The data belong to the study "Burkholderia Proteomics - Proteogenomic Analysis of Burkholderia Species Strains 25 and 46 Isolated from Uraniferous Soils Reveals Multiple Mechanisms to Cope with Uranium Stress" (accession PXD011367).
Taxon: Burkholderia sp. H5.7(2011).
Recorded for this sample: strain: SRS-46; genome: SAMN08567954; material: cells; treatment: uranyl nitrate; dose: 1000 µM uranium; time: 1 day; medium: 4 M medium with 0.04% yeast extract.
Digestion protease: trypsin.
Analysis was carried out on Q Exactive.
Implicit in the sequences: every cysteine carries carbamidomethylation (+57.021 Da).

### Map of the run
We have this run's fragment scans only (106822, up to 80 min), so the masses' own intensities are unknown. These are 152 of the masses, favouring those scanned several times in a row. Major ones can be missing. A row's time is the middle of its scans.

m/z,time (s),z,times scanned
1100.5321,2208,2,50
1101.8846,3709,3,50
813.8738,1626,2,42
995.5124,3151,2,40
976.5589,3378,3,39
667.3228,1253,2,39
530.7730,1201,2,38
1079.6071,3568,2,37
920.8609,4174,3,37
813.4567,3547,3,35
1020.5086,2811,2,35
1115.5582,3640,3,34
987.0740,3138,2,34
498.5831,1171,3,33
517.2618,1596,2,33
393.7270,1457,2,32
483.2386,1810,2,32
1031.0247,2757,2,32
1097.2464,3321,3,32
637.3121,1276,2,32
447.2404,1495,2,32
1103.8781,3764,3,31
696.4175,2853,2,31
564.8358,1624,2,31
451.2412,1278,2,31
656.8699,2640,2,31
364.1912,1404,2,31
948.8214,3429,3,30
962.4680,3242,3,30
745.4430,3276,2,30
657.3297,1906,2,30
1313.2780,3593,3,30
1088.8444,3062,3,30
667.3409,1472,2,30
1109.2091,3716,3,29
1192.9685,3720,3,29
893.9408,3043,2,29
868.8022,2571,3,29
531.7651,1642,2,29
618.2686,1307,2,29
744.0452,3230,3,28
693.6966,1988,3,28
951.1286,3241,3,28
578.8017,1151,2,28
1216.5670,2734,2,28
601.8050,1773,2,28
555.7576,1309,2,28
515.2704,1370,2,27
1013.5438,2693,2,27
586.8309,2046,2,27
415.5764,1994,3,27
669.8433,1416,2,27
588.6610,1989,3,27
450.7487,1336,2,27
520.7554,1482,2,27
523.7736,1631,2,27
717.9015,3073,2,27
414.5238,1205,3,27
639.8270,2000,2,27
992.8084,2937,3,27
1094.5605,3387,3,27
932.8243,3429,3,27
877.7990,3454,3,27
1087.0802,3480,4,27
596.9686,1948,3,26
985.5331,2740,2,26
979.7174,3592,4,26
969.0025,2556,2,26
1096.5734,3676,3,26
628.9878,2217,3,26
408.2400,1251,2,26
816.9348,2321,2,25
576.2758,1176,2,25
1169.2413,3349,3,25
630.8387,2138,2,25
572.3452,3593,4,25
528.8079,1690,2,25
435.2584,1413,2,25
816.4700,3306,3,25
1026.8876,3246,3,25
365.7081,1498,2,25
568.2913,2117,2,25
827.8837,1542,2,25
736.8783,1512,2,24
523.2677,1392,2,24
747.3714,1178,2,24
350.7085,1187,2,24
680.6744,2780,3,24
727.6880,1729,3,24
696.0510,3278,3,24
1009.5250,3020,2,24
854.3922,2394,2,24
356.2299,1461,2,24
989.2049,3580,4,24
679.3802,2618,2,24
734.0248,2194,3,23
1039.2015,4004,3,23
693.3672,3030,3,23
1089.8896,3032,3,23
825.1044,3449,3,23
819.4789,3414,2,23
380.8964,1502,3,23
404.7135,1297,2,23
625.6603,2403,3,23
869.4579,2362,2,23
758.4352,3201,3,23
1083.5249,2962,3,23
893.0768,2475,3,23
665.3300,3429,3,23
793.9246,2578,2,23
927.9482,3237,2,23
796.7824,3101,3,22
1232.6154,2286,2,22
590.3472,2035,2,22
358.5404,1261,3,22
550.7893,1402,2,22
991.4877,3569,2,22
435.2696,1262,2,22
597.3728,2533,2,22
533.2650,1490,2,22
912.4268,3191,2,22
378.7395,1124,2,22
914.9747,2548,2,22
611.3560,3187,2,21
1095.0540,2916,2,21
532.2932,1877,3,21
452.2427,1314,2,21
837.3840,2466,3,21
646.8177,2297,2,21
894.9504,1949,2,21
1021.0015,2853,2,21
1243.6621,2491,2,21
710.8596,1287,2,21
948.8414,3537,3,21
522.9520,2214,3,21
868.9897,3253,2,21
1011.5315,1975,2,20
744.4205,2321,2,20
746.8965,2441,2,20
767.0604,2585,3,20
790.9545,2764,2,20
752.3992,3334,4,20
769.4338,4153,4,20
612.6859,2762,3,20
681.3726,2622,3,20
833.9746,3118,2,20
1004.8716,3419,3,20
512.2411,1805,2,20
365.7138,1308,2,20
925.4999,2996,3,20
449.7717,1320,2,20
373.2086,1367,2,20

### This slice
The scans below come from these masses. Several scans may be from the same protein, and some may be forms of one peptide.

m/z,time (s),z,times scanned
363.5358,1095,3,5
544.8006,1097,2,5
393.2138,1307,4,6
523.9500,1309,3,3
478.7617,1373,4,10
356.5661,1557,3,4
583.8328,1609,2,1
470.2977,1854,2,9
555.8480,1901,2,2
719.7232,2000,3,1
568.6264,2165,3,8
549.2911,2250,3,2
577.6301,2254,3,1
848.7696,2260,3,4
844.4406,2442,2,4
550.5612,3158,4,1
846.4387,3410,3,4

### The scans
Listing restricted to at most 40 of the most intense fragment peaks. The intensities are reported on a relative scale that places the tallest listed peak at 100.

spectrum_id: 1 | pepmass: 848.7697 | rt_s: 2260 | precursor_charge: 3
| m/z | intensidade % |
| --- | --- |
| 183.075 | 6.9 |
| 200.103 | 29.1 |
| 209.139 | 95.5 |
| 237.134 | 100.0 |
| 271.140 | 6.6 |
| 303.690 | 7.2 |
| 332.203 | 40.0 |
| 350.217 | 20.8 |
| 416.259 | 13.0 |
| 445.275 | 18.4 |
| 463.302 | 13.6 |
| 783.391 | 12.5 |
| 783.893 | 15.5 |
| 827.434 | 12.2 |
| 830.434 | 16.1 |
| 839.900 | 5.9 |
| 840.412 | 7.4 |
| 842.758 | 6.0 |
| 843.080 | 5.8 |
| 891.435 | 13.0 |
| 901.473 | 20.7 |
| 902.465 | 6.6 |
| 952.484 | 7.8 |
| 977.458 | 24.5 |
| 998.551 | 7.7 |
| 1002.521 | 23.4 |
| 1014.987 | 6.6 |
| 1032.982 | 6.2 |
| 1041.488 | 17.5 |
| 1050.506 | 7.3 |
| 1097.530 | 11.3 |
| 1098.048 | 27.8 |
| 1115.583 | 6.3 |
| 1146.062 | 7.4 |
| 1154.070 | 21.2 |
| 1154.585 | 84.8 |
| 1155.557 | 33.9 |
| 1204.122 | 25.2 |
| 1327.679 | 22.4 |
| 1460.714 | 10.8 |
Potential peptides:
* AQAEEIAKTKM(ox)PDLTAADLDAAVR (high, 90%)
Protein: Large ribosomal subunit protein uL11 (rplK, A0A0J5VZW2, Burkholderia cepacia)
Interpreted peaks: {"y4": 416.259, "y8": 830.434, "y9": 901.473, "y10": 1002.521, "y13": 1327.679, "b2": 200.103, "b3": 271.140, "b2-NH3": 183.075, "precursor-CH4SO^3": 827.434, "precursor-H2O^3": 842.758}

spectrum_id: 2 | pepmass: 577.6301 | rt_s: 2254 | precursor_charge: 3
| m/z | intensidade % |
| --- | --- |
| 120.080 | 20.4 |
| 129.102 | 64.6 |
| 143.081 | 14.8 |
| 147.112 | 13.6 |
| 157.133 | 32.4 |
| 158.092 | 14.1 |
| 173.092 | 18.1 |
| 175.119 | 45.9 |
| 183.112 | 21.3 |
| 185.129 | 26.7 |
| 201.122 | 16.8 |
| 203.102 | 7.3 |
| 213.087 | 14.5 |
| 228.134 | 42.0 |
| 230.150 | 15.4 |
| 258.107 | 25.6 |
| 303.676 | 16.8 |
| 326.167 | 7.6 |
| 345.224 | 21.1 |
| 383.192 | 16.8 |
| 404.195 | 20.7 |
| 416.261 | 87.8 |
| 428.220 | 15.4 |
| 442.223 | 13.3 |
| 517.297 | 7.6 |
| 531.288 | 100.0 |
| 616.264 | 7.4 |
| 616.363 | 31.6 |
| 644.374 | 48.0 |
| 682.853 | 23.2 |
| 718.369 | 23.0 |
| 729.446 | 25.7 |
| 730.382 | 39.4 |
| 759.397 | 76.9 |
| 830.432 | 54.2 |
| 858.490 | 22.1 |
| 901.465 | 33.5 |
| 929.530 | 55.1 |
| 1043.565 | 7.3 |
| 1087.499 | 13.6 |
Potential peptides:
* TK(carb)MPDLTAADLDAAVR (low, 40%)
* (carb)-TKMPDLTAADLDAAVR (very low, 35%)
These differ only in where the modification sits.
Protein: Large ribosomal subunit protein uL11 (rplK, A0A0J5VZW2, Burkholderia cepacia), if the peptide is right
Interpreted peaks for the leading candidate: {"y1": 175.119, "y3": 345.224, "y4": 416.261, "y5": 531.288, "y6": 644.374, "y7": 759.397, "y8": 830.432, "y9": 901.465, "b3": 404.195, "b10": 1087.499, "y1-NH3": 158.092, "b8-H2O^2": 442.223, "internal AA": 143.081, "internal TA": 173.092, "internal PD": 213.087, "internal AAD": 258.107}

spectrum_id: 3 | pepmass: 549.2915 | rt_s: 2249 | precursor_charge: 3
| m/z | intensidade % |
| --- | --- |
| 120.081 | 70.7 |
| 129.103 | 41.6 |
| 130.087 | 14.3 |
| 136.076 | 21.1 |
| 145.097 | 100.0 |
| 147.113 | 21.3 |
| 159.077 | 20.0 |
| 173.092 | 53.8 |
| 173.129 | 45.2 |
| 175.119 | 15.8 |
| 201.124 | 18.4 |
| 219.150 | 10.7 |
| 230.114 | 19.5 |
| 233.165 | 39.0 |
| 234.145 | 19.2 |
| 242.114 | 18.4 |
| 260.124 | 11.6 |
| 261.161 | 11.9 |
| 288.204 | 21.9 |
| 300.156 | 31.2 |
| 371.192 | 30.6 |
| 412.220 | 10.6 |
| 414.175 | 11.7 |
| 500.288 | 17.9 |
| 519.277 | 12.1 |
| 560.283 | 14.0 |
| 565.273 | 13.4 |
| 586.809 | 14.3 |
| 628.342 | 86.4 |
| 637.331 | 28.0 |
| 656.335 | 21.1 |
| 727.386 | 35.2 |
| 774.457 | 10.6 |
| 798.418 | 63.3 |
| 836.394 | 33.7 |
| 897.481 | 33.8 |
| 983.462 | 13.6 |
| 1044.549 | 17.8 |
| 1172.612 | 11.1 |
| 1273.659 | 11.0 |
Potential peptides:
* TASITGAFVAAHDAVSK (very high, 99%)
Protein: Ribonuclease PH (rph, A0ABD6QA05, Burkholderia ubonensis)
Interpreted peaks: {"y1": 147.113, "y2": 234.145, "y5": 519.277, "y6": 656.335, "y8": 798.418, "y9": 897.481, "y10": 1044.549, "y12": 1172.612, "y12^2": 586.809, "y13": 1273.659, "y13^2": 637.331, "b2": 173.092, "b3": 260.124, "y1-H2O": 129.103, "y1-NH3": 130.087, "b3-H2O": 242.114, "a2": 145.097, "internal AS": 159.077, "internal SI-CO": 173.129, "internal SI": 201.124, "internal TGA": 230.114, "F immonium": 120.081}

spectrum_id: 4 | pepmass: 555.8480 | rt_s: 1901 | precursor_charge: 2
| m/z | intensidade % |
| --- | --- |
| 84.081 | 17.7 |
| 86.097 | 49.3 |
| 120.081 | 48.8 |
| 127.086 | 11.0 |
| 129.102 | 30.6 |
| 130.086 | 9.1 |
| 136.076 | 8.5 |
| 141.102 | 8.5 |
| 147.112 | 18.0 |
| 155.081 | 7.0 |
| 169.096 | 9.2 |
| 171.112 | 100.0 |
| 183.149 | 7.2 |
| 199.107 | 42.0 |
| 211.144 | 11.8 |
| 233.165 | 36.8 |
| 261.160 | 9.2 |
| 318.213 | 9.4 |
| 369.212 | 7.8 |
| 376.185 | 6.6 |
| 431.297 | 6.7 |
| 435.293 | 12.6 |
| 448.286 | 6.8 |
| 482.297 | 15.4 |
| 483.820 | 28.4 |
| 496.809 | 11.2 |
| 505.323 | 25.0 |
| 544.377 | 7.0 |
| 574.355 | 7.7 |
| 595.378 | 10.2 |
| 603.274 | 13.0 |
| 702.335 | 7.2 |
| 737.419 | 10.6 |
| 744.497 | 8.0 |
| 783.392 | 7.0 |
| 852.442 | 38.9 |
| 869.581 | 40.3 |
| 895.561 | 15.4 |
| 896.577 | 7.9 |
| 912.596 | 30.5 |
Potential peptides:
* TPPATVLIK(carb)K (high, 90%)
Protein: Large ribosomal subunit protein uL11 (rplK, A0A0J5VZW2, Burkholderia cepacia)
Interpreted peaks: {"y1": 147.112, "y2": 318.213, "y3": 431.297, "y4": 544.377, "y6": 744.497, "y9^2": 505.323, "b2": 199.107, "y1-H2O": 129.102, "y1-NH3": 130.086, "y8-NH3": 895.561, "y8-NH3^2": 448.286, "y9-NH3^2": 496.809, "a2": 171.112, "internal PA-CO": 141.102, "internal PA": 169.096, "internal PATV": 369.212, "internal PATVL": 482.297, "internal PATVLI": 595.378, "K-NH3 immonium": 84.081, "L/I immonium": 86.097}

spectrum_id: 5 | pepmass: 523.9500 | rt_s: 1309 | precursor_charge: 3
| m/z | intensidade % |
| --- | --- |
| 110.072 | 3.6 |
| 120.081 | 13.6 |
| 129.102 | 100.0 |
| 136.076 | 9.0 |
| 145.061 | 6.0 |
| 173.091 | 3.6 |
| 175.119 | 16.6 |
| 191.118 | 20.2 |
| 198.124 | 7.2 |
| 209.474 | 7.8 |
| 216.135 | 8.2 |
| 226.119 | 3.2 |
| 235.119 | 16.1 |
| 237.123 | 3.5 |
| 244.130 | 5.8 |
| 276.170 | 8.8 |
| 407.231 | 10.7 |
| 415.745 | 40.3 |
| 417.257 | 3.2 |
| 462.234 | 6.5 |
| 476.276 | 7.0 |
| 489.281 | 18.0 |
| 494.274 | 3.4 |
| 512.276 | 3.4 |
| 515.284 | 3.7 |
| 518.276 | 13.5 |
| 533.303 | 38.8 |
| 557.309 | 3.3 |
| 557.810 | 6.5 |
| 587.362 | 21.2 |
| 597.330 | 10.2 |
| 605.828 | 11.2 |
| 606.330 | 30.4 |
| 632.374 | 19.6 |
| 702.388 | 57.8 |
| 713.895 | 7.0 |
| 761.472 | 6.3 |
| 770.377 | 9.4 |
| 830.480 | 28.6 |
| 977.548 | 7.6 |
Potential peptides:
* GSSKPHTDKVGSITR (very high, 99%)
Protein: Large ribosomal subunit protein uL11 (rplK, A0A0J5VZW2, Burkholderia cepacia)
Interpreted peaks: {"y1": 175.119, "y2": 276.170, "y4": 476.276, "y5": 533.303, "y6": 632.374, "y10^2": 557.309, "y11^2": 605.828, "b2": 145.061, "y5-H2O": 515.284, "precursor-NH3^3": 518.276, "internal VGS-H2O": 226.119, "internal VGS": 244.130, "H immonium": 110.072}
Another precursor seems to contribute: AFKDAVNKR, 2+, precursor 524.80. Ions: y3 417.257, b4 462.234, y5 587.362, y6 702.388, y7 830.480, y8 977.548

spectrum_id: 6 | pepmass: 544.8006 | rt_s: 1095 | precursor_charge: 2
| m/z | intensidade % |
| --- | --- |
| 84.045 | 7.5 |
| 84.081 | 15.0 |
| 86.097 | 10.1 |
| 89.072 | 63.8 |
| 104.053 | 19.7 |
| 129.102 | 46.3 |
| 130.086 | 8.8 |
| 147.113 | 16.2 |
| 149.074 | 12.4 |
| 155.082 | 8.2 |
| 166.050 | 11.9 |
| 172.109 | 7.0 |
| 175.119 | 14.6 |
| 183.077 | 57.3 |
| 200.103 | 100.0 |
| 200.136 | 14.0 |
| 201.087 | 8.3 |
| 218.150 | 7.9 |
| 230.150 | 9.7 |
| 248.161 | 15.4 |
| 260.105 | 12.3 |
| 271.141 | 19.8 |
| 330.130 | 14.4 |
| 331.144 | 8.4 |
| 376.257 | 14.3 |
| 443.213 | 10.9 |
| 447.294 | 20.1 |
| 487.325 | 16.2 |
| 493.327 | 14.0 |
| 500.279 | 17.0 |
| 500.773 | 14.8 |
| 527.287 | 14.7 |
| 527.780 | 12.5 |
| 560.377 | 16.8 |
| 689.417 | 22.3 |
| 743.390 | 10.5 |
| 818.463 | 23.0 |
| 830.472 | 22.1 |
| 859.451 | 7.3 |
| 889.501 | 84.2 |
Potential peptides:
* AQAEEIAKTK (very high, 99%)
Protein: Large ribosomal subunit protein uL11 (rplK, A0A0J5VZW2, Burkholderia cepacia)
Interpreted peaks: {"y1": 147.113, "y2": 248.161, "y3": 376.257, "y4": 447.294, "y5": 560.377, "y6": 689.417, "y7": 818.463, "y8": 889.501, "b2": 200.103, "b3": 271.141, "y1-H2O": 129.102, "y1-NH3": 130.086, "y2-H2O": 230.150, "y9-H2O^2": 500.279, "y9-NH3^2": 500.773, "b2-NH3": 183.077, "a2": 172.109, "internal AE": 201.087, "internal AEE": 330.130, "internal AEEI": 443.213, "E-H2O immonium": 84.045, "K-NH3 immonium": 84.081, "L/I immonium": 86.097}

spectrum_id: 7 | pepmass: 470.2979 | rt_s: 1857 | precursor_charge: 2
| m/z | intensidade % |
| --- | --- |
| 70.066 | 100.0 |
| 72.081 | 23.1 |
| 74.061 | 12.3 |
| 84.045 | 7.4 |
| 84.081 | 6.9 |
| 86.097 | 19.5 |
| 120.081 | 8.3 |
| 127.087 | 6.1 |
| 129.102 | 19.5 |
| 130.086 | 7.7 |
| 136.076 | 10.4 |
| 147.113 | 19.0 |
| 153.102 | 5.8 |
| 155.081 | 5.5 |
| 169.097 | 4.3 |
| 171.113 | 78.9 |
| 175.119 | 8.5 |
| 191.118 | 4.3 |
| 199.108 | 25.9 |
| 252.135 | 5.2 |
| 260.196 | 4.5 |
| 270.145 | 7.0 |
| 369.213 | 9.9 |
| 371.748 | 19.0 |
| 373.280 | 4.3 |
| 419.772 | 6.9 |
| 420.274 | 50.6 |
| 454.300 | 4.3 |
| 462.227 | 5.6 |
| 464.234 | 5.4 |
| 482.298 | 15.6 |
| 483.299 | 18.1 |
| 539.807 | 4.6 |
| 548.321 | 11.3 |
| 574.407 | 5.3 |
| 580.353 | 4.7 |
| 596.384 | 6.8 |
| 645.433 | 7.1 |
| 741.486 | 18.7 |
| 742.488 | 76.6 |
Relative to scan 4, this peptide measures about 171.10 Da lighter. Recurring here: that scan's b2 and y1. Shifted by that mass, divided by the ion's charge: scan 4's y3 to 260.196 (y2 here), y4 to 373.280 (y3 here), y9^2 to 419.772 (y8^2 here).
Potential peptides:
* TPPATVLIK (very high, 99%)
Protein: Large ribosomal subunit protein uL11 (rplK, A0A0J5VZW2, Burkholderia cepacia)
Interpreted peaks: {"y1": 147.113, "y2": 260.196, "y3": 373.280, "y7": 741.486, "y8^2": 419.772, "b2": 199.108, "y1-H2O": 129.102, "y1-NH3": 130.086, "a1": 74.061, "a2": 171.113, "internal PA": 169.097, "internal PAT-H2O": 252.135, "internal PAT": 270.145, "internal PATV": 369.213, "internal PATVL": 482.298, "P immonium": 70.066, "V immonium": 72.081, "K-NH3 immonium": 84.081, "L/I immonium": 86.097}

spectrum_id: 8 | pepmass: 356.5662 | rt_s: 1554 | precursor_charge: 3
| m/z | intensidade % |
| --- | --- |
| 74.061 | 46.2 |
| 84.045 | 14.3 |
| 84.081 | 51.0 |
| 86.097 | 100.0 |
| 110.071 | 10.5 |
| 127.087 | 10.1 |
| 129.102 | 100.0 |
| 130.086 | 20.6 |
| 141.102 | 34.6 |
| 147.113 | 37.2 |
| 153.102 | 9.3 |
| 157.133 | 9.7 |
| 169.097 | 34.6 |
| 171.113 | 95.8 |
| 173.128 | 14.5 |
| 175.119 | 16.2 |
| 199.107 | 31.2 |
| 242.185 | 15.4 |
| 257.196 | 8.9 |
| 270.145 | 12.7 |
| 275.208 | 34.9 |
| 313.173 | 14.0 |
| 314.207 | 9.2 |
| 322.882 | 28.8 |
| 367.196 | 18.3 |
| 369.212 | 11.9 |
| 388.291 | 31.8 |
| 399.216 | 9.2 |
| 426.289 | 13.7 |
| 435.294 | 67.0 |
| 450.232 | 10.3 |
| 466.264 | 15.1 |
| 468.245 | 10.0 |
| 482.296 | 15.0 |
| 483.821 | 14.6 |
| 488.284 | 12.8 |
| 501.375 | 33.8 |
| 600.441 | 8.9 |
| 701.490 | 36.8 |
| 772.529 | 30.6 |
Relative to scan 4, the neutral mass is about 43.00 Da lighter. Shared peaks include scan 4's b2 and y1. Shifted by that mass, divided by the ion's charge: that scan's y2 to 275.208, y3 to 388.291, y4 to 501.375, y6 to 701.490, y9^2 to 483.821.
Potential peptides:
* TPPATVLIKK (very high, 99%)
Protein: Large ribosomal subunit protein uL11 (rplK, A0A0J5VZW2, Burkholderia cepacia)
Interpreted peaks: {"y1": 147.113, "y1^2": 74.061, "y2": 275.208, "y3": 388.291, "y4": 501.375, "y5": 600.441, "y6": 701.490, "y7": 772.529, "y8^2": 435.294, "y9^2": 483.821, "y9^3": 322.882, "b2": 199.107, "b4": 367.196, "b5": 468.245, "y1-H2O": 129.102, "y1-NH3": 130.086, "y2-H2O": 257.196, "y8-H2O^2": 426.289, "b5-H2O": 450.232, "a2": 171.113, "internal PA-CO": 141.102, "internal PA": 169.097, "internal IK": 242.185, "internal PAT": 270.145, "internal TVL": 314.207, "internal PATV": 369.212, "internal PPATV": 466.264, "internal PATVL": 482.296, "K-NH3 immonium": 84.081, "L/I immonium": 86.097}

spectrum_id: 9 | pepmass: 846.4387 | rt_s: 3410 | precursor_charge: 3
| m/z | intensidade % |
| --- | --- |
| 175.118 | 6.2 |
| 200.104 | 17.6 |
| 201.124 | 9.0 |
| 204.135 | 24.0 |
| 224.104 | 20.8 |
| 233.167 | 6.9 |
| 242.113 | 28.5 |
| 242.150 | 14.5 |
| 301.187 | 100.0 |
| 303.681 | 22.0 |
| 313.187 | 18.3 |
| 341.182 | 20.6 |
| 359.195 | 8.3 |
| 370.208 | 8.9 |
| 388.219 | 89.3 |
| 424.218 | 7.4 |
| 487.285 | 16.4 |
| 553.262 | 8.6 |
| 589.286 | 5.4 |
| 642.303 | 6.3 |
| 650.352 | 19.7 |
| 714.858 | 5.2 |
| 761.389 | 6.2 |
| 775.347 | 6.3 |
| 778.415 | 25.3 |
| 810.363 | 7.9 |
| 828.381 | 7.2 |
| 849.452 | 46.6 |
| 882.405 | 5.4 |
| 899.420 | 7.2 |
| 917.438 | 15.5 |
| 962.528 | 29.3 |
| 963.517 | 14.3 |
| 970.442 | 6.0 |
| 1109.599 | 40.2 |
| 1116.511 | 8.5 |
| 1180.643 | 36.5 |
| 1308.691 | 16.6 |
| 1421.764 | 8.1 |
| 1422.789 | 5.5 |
Potential peptides:
* ASTVTEADAAAQLQAFLAQYVSPGK (very high, 99%)
Protein: Oligoribonuclease (orn, A0A118QZJ4, Burkholderia ubonensis)
Interpreted peaks: {"y2": 204.135, "y3": 301.187, "y4": 388.219, "y5": 487.285, "y6": 650.352, "y7": 778.415, "y8": 849.452, "y9": 962.528, "y10": 1109.599, "y11": 1180.643, "y12": 1308.691, "y13": 1421.764, "b4": 359.195, "b6": 589.286, "b8": 775.347, "b10": 917.438, "b12": 1116.511, "y4-H2O": 370.208, "y7-NH3": 761.389, "b3-H2O": 242.113, "b4-H2O": 341.182, "b7-H2O": 642.303, "b9-H2O": 828.381, "b10-H2O": 899.420, "b11-H2O": 970.442, "internal AQ": 200.104, "internal TV": 201.124, "internal QL": 242.150, "internal AQL": 313.187}

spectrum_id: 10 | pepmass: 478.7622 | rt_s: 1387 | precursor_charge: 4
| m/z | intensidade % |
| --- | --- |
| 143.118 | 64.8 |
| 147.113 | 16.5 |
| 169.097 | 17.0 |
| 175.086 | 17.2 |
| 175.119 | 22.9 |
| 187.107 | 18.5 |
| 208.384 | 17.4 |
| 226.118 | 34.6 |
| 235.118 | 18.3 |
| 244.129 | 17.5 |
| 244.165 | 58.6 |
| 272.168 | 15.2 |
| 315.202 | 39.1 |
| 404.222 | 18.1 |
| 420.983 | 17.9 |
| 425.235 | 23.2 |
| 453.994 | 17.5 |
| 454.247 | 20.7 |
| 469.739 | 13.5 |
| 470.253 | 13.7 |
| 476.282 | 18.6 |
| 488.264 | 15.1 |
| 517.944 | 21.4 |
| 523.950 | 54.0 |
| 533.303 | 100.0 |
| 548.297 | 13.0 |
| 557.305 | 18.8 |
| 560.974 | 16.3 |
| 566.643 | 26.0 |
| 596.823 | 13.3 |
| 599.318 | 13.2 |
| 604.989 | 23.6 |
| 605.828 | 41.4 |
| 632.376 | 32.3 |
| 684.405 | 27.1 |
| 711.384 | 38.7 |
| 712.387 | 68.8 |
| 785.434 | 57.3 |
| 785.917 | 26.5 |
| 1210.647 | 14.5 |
Against scan 5, this peptide measures about 342.19 Da heavier. The peaks in common include that scan's y1, y4, y5, y6, y10^2 and y11^2.
Potential peptides:
* VDKGSSKPHTDKVGSITR (very high, 99%)
Protein: Large ribosomal subunit protein uL11 (rplK, A0A0J5VZW2, Burkholderia cepacia)
Interpreted peaks: {"y1": 175.119, "y4": 476.282, "y5": 533.303, "y6": 632.376, "y10^2": 557.305, "y11": 1210.647, "y11^2": 605.828, "y11^3": 404.222, "y15^3": 523.950, "y16^3": 566.643, "y16^4": 425.235, "y17^3": 604.989, "y17^4": 453.994, "b5^2": 244.129, "y10-H2O^2": 548.297, "y11-H2O^2": 596.823, "a2": 187.107, "a3": 315.202, "internal PH": 235.118, "y17^4+i": 454.247}

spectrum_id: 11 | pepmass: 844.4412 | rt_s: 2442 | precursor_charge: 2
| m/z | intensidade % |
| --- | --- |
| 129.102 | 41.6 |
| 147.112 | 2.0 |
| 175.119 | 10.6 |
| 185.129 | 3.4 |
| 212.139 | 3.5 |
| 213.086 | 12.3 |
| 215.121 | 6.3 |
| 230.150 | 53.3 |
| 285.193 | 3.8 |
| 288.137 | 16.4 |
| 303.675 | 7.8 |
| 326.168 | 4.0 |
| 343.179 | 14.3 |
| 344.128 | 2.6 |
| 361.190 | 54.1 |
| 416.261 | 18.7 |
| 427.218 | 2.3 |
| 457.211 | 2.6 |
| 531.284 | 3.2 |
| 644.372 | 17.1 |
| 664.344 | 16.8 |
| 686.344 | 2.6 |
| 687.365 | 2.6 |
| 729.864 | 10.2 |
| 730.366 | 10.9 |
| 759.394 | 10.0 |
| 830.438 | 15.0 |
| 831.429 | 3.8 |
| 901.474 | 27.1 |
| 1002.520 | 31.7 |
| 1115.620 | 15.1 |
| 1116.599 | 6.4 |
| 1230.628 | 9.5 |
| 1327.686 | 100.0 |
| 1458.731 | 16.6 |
Against scan 1, the neutral mass is about 856.42 Da lighter. The peaks in common include scan 1's y4, y8, y9, y10 and y13.
Potential peptides:
* TKMPDLTAADLDAAVR (very high, 99%)
Protein: Large ribosomal subunit protein uL11 (rplK, A0A0J5VZW2, Burkholderia cepacia)
Interpreted peaks: {"y1": 175.119, "y4": 416.261, "y5": 531.284, "y6": 644.372, "y7": 759.394, "y8": 830.438, "y9": 901.474, "y10": 1002.520, "y12": 1230.628, "y13": 1327.686, "y13^2": 664.344, "y14": 1458.731, "y14^2": 729.864, "b2": 230.150, "b3": 361.190, "b2-H2O": 212.139, "b3-H2O": 343.179, "internal PD": 213.086, "internal PDL": 326.168, "internal MPD": 344.128, "internal PDLT": 427.218, "internal MPDL": 457.211, "y14^2+i": 730.366}

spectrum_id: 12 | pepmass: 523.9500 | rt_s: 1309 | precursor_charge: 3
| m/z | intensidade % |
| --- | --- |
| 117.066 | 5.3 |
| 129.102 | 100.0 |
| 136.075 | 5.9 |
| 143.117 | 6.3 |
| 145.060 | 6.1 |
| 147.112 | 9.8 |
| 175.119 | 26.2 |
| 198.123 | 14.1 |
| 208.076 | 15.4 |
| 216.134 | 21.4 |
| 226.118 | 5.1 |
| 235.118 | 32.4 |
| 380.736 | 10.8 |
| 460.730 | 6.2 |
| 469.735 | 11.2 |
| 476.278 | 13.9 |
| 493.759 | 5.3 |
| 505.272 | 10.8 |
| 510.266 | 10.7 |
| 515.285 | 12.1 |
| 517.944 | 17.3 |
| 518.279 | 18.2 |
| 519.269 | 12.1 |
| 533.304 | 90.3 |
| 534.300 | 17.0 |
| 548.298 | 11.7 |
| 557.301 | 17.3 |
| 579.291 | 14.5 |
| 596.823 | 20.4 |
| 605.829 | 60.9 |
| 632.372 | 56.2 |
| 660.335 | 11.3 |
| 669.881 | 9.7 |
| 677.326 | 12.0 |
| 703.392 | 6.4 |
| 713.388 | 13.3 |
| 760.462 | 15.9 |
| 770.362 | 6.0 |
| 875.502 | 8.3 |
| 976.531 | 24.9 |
Same precursor as scan 5 and at about the same time. Shared peaks include scan 5's b2, y1, y4, y5, y6, y10^2 and y11^2.
Potential peptides:
* GSSKPHTDKVGSITR (very high, 99%)
Protein: Large ribosomal subunit protein uL11 (rplK, A0A0J5VZW2, Burkholderia cepacia)
Interpreted peaks: {"y1": 175.119, "y4": 476.278, "y5": 533.304, "y6": 632.372, "y7": 760.462, "y7^2": 380.736, "y8": 875.502, "y9": 976.531, "y10^2": 557.301, "y11^2": 605.829, "y12^2": 669.881, "y13^2": 713.388, "b2": 145.060, "b9^2": 469.735, "b10^2": 519.269, "y5-H2O": 515.285, "y10-H2O^2": 548.298, "y11-H2O^2": 596.823, "b7-H2O": 677.326, "b9-H2O^2": 460.730, "b10-H2O^2": 510.266, "a2": 117.066, "precursor-H2O^3": 517.944, "precursor-NH3^3": 518.279, "internal SK-H2O": 198.123, "internal SK": 216.134, "internal PH": 235.118}

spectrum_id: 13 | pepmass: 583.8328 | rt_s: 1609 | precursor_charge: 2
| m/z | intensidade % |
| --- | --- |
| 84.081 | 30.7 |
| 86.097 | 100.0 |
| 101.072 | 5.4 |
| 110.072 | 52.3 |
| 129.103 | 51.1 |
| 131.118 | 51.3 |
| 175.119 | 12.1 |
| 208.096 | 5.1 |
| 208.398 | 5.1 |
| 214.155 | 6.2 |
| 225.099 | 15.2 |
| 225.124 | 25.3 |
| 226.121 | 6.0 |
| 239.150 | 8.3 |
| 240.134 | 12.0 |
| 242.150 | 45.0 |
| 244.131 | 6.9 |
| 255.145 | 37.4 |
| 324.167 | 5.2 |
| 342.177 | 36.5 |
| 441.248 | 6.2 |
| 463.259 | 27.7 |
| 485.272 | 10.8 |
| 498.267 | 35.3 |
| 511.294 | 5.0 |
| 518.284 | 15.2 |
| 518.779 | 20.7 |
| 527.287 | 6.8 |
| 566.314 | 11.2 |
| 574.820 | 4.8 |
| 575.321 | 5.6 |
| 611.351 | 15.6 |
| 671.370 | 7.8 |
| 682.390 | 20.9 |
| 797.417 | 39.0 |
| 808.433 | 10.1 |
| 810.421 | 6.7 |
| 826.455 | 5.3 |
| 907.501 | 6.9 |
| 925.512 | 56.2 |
Potential peptides:
* LQKDALGVSHV (very high, 99%)
Protein: Ribonuclease PH (rph, A0ABD6QA05, Burkholderia ubonensis)
Interpreted peaks: {"y2": 255.145, "y3": 342.177, "y4": 441.248, "y5": 498.267, "y6": 611.351, "y7": 682.390, "y8": 797.417, "y9": 925.512, "y9^2": 463.259, "y10^2": 527.287, "b2": 242.150, "b4": 485.272, "y3-H2O": 324.167, "y9-H2O": 907.501, "y10-H2O^2": 518.284, "y10-NH3^2": 518.779, "b2-NH3": 225.124, "a2": 214.155, "precursor-H2O^2": 574.820, "precursor-NH3^2": 575.321, "internal SH": 225.099, "internal KD": 244.131, "K-NH3 immonium": 84.081, "L/I immonium": 86.097, "Q immonium": 101.072, "H immonium": 110.072}

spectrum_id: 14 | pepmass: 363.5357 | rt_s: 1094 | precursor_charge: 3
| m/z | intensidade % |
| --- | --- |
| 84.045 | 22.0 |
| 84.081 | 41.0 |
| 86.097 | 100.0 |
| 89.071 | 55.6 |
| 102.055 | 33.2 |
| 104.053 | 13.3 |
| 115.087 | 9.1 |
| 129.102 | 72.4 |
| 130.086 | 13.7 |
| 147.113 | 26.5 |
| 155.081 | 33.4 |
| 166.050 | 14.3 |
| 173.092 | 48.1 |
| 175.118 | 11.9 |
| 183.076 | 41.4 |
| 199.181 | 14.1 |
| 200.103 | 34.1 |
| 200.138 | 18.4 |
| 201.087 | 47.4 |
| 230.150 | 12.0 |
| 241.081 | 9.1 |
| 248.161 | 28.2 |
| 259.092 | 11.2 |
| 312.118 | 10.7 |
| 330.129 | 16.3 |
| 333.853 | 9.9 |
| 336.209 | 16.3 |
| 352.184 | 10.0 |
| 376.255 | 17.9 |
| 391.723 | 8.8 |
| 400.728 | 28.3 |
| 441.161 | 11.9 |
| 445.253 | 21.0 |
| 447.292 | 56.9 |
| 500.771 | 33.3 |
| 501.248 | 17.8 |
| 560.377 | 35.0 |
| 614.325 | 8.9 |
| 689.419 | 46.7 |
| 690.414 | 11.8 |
Same neutral mass as scan 6, at another charge and at about the same time. Recurring here: that scan's b2, y1, y2, y3, y4, y5 and y6.
Potential peptides:
* AQAEEIAKTK (very high, 99%)
Protein: Large ribosomal subunit protein uL11 (rplK, A0A0J5VZW2, Burkholderia cepacia)
Interpreted peaks: {"y1": 147.113, "y2": 248.161, "y3": 376.255, "y4": 447.292, "y5": 560.377, "y6": 689.419, "y8^2": 445.253, "b2": 200.103, "y1-H2O": 129.102, "y1-NH3": 130.086, "y2-H2O": 230.150, "y6-H2O^2": 336.209, "y7-H2O^2": 400.728, "y9-NH3^2": 500.771, "b2-NH3": 183.076, "internal AE-CO": 173.092, "internal AK": 200.138, "internal AE": 201.087, "internal EE-H2O": 241.081, "internal EE": 259.092, "internal AEE-H2O": 312.118, "internal AEE": 330.129, "E-H2O immonium": 84.045, "K-NH3 immonium": 84.081, "L/I immonium": 86.097, "E immonium": 102.055}

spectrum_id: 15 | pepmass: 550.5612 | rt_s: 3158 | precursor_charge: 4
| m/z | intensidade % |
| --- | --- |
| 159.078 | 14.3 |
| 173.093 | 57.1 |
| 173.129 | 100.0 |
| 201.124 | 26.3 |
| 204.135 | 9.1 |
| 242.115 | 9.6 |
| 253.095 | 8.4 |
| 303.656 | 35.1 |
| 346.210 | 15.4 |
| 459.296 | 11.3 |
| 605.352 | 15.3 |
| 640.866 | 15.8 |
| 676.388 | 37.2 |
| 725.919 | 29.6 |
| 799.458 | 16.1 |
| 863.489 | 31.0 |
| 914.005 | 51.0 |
Relative to scan 3, this peptide measures about 553.36 Da heavier. The peaks in common include scan 3's b2. Shifted by that mass, divided by the ion's charge: that scan's y12^2 to 863.489 (y18^2 here), y13^2 to 914.005 (y19^2 here).
Potential peptides:
* TASITGAFVAAHDAVSKLIAAGK (very high, 99%)
Protein: Ribonuclease PH (rph, A0ABD6QA05, Burkholderia ubonensis)
Interpreted peaks: {"y2": 204.135, "y4": 346.210, "y5": 459.296, "y12^2": 605.352, "y13^2": 640.866, "y14^2": 676.388, "y15^2": 725.919, "y16^2": 799.458, "y18^2": 863.489, "y19^2": 914.005, "b2": 173.093, "b3-H2O": 242.115, "internal AS": 159.078, "internal SI-CO": 173.129, "internal SI": 201.124, "internal HD": 253.095}

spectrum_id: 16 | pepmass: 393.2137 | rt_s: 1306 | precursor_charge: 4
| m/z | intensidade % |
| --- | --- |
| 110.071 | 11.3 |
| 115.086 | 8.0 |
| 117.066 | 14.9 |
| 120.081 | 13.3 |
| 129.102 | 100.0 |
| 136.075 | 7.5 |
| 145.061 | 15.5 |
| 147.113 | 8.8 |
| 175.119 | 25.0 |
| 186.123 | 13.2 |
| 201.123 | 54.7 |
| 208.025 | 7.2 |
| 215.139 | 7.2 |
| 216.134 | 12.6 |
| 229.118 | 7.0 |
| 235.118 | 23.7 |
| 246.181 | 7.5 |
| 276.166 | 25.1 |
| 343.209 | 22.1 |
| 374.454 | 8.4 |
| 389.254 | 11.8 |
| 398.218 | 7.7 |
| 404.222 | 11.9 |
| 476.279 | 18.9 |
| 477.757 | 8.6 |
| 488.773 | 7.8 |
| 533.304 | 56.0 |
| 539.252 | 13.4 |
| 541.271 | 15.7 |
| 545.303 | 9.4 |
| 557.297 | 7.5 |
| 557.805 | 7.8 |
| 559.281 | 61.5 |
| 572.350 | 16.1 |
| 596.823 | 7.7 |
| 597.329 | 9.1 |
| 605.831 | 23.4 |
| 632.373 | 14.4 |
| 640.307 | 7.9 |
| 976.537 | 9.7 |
Same neutral mass as scan 5, in a different charge state and at about the same time. Shared peaks include that scan's b2, y1, y2, y4, y5, y6 and y11^2.
Potential peptides:
* GSSKPHTDKVGSITR (very high, 99%)
Protein: Large ribosomal subunit protein uL11 (rplK, A0A0J5VZW2, Burkholderia cepacia)
Interpreted peaks: {"y1": 175.119, "y2": 276.166, "y3": 389.254, "y4": 476.279, "y5": 533.304, "y6": 632.373, "y9": 976.537, "y9^2": 488.773, "y11^2": 605.831, "y11^3": 404.222, "b2": 145.061, "y3-H2O^2": 186.123, "y11-H2O^2": 596.823, "a2": 117.066, "H immonium": 110.071, "y11-H2O^2+i": 597.329}

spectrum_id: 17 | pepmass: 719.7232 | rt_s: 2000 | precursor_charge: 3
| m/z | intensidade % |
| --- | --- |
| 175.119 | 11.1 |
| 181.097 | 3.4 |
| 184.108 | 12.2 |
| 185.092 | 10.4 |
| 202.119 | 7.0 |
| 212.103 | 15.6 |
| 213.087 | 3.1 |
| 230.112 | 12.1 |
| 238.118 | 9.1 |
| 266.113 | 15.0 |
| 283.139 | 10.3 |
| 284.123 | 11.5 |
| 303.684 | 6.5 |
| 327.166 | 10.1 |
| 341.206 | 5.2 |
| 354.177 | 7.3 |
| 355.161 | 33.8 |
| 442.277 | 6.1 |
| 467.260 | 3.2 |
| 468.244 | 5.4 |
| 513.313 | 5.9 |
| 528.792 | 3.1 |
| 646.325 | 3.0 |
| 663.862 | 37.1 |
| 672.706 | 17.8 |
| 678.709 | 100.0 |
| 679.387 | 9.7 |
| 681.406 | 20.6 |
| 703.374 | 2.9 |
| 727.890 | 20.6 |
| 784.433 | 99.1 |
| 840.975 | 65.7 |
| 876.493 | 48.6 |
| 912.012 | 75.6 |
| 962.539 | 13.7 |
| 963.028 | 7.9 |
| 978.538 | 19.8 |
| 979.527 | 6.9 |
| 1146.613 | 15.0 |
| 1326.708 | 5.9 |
Potential peptides: none found

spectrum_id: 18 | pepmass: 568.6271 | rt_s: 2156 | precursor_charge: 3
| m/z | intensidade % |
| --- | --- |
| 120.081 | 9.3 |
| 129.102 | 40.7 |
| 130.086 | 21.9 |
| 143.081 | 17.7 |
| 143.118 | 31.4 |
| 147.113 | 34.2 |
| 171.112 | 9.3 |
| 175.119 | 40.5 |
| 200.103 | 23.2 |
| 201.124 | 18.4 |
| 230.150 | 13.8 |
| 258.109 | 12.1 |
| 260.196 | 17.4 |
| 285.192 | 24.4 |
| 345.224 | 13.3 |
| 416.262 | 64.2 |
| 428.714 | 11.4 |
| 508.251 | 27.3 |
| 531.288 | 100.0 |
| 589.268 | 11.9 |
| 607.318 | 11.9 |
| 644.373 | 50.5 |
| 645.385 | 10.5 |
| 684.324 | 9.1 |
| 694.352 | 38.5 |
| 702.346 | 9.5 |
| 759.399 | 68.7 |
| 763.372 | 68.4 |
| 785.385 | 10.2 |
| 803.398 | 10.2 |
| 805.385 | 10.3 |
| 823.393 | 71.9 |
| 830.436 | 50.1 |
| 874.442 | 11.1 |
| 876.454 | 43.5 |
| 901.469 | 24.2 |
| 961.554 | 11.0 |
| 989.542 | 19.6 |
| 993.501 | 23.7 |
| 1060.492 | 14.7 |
Compared with scan 11, the neutral mass is about 15.99 Da heavier. The peaks in common include that scan's b2, y1, y4, y5, y6, y7, y8 and y9.
Potential peptides:
* TKM(ox)PDLTAADLDAAVR (very high, 99%)
Protein: Large ribosomal subunit protein uL11 (rplK, A0A0J5VZW2, Burkholderia cepacia)
Interpreted peaks: {"y1": 175.119, "y3": 345.224, "y4": 416.262, "y5": 531.288, "y6": 644.373, "y7": 759.399, "y8": 830.436, "y9": 901.469, "b2": 230.150, "b5": 589.268, "b6": 702.346, "b7": 803.398, "b8": 874.442, "b10": 1060.492, "b7-H2O": 785.385, "b8-H2O^2": 428.714, "internal AV-CO": 143.118, "internal AV": 171.112, "internal AAD": 258.109}
Another precursor seems to contribute: AAGIESVAFDR, 2+, precursor 568.29. Ions: b2 143.081, b3 200.103, y4 508.251, y5 607.318, y6 694.352, y7 823.393, y9 993.501

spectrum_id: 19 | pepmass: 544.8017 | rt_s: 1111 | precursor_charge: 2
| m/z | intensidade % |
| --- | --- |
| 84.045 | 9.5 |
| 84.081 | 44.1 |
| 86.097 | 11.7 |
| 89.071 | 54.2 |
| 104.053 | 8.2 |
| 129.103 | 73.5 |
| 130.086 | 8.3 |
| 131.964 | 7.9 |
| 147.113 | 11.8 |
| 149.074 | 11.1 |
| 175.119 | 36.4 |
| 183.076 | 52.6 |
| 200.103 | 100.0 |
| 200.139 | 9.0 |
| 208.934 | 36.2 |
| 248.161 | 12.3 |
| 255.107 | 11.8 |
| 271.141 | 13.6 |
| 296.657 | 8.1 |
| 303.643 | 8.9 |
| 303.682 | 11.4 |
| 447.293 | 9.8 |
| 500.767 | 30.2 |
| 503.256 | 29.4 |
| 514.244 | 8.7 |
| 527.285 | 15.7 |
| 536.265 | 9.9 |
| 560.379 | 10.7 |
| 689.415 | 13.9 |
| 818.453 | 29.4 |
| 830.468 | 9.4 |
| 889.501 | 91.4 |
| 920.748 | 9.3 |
Same precursor as scan 6 and at about the same time. The peaks in common include scan 6's b3, y1, y2, y4, y5, y6, y7 and y8.
Potential peptides:
* AQAEEIAKTK (very high, 99%)
Protein: Large ribosomal subunit protein uL11 (rplK, A0A0J5VZW2, Burkholderia cepacia)
Interpreted peaks: {"y1": 147.113, "y2": 248.161, "y4": 447.293, "y5": 560.379, "y6": 689.415, "y7": 818.453, "y8": 889.501, "b2": 200.103, "b3": 271.141, "y1-H2O": 129.103, "y1-NH3": 130.086, "y9-NH3^2": 500.767, "b2-NH3": 183.076, "internal AK": 200.139, "E-H2O immonium": 84.045, "K-NH3 immonium": 84.081, "L/I immonium": 86.097}

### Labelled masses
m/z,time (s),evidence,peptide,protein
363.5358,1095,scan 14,AQAEEIAKTK,rplK
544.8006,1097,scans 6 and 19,AQAEEIAKTK,rplK
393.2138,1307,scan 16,GSSKPHTDKVGSITR,rplK
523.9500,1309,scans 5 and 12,GSSKPHTDKVGSITR,rplK
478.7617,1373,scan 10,VDKGSSKPHTDKVGSITR,rplK
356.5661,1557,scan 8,TPPATVLIKK,rplK
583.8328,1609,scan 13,LQKDALGVSHV,rph
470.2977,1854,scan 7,TPPATVLIK,rplK
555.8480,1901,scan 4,TPPATVLIK(carb)K,rplK
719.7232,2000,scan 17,not assigned,-
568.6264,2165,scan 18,TKM(ox)PDLTAADLDAAVR,rplK
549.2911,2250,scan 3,TASITGAFVAAHDAVSK,rph
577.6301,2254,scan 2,TK(carb)MPDLTAADLDAAVR (only a guess),"rplK, if the peptide is right"
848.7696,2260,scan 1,AQAEEIAKTKM(ox)PDLTAADLDAAVR,rplK
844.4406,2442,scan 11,TKMPDLTAADLDAAVR,rplK
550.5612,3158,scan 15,TASITGAFVAAHDAVSKLIAAGK,rph
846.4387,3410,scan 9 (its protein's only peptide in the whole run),ASTVTEADAAAQLQAFLAQYVSPGK,orn (rests on one peptide)

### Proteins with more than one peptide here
- Scans 1, 4, 5, 6, 7, 8, 10, 11, 12, 14, 16, 18 and 19: 7 peptides of Large ribosomal subunit protein uL11 (rplK, A0A0J5VZW2, Burkholderia cepacia). These scans cover residues 73-82 and 86-127 of its 143 residues. Scan 2 may belong here too.
- Scans 3, 13 and 15: 3 peptides of Ribonuclease PH (rph, A0ABD6QA05, Burkholderia ubonensis). These scans cover residues 132-154 and 236-246 of its 246 residues.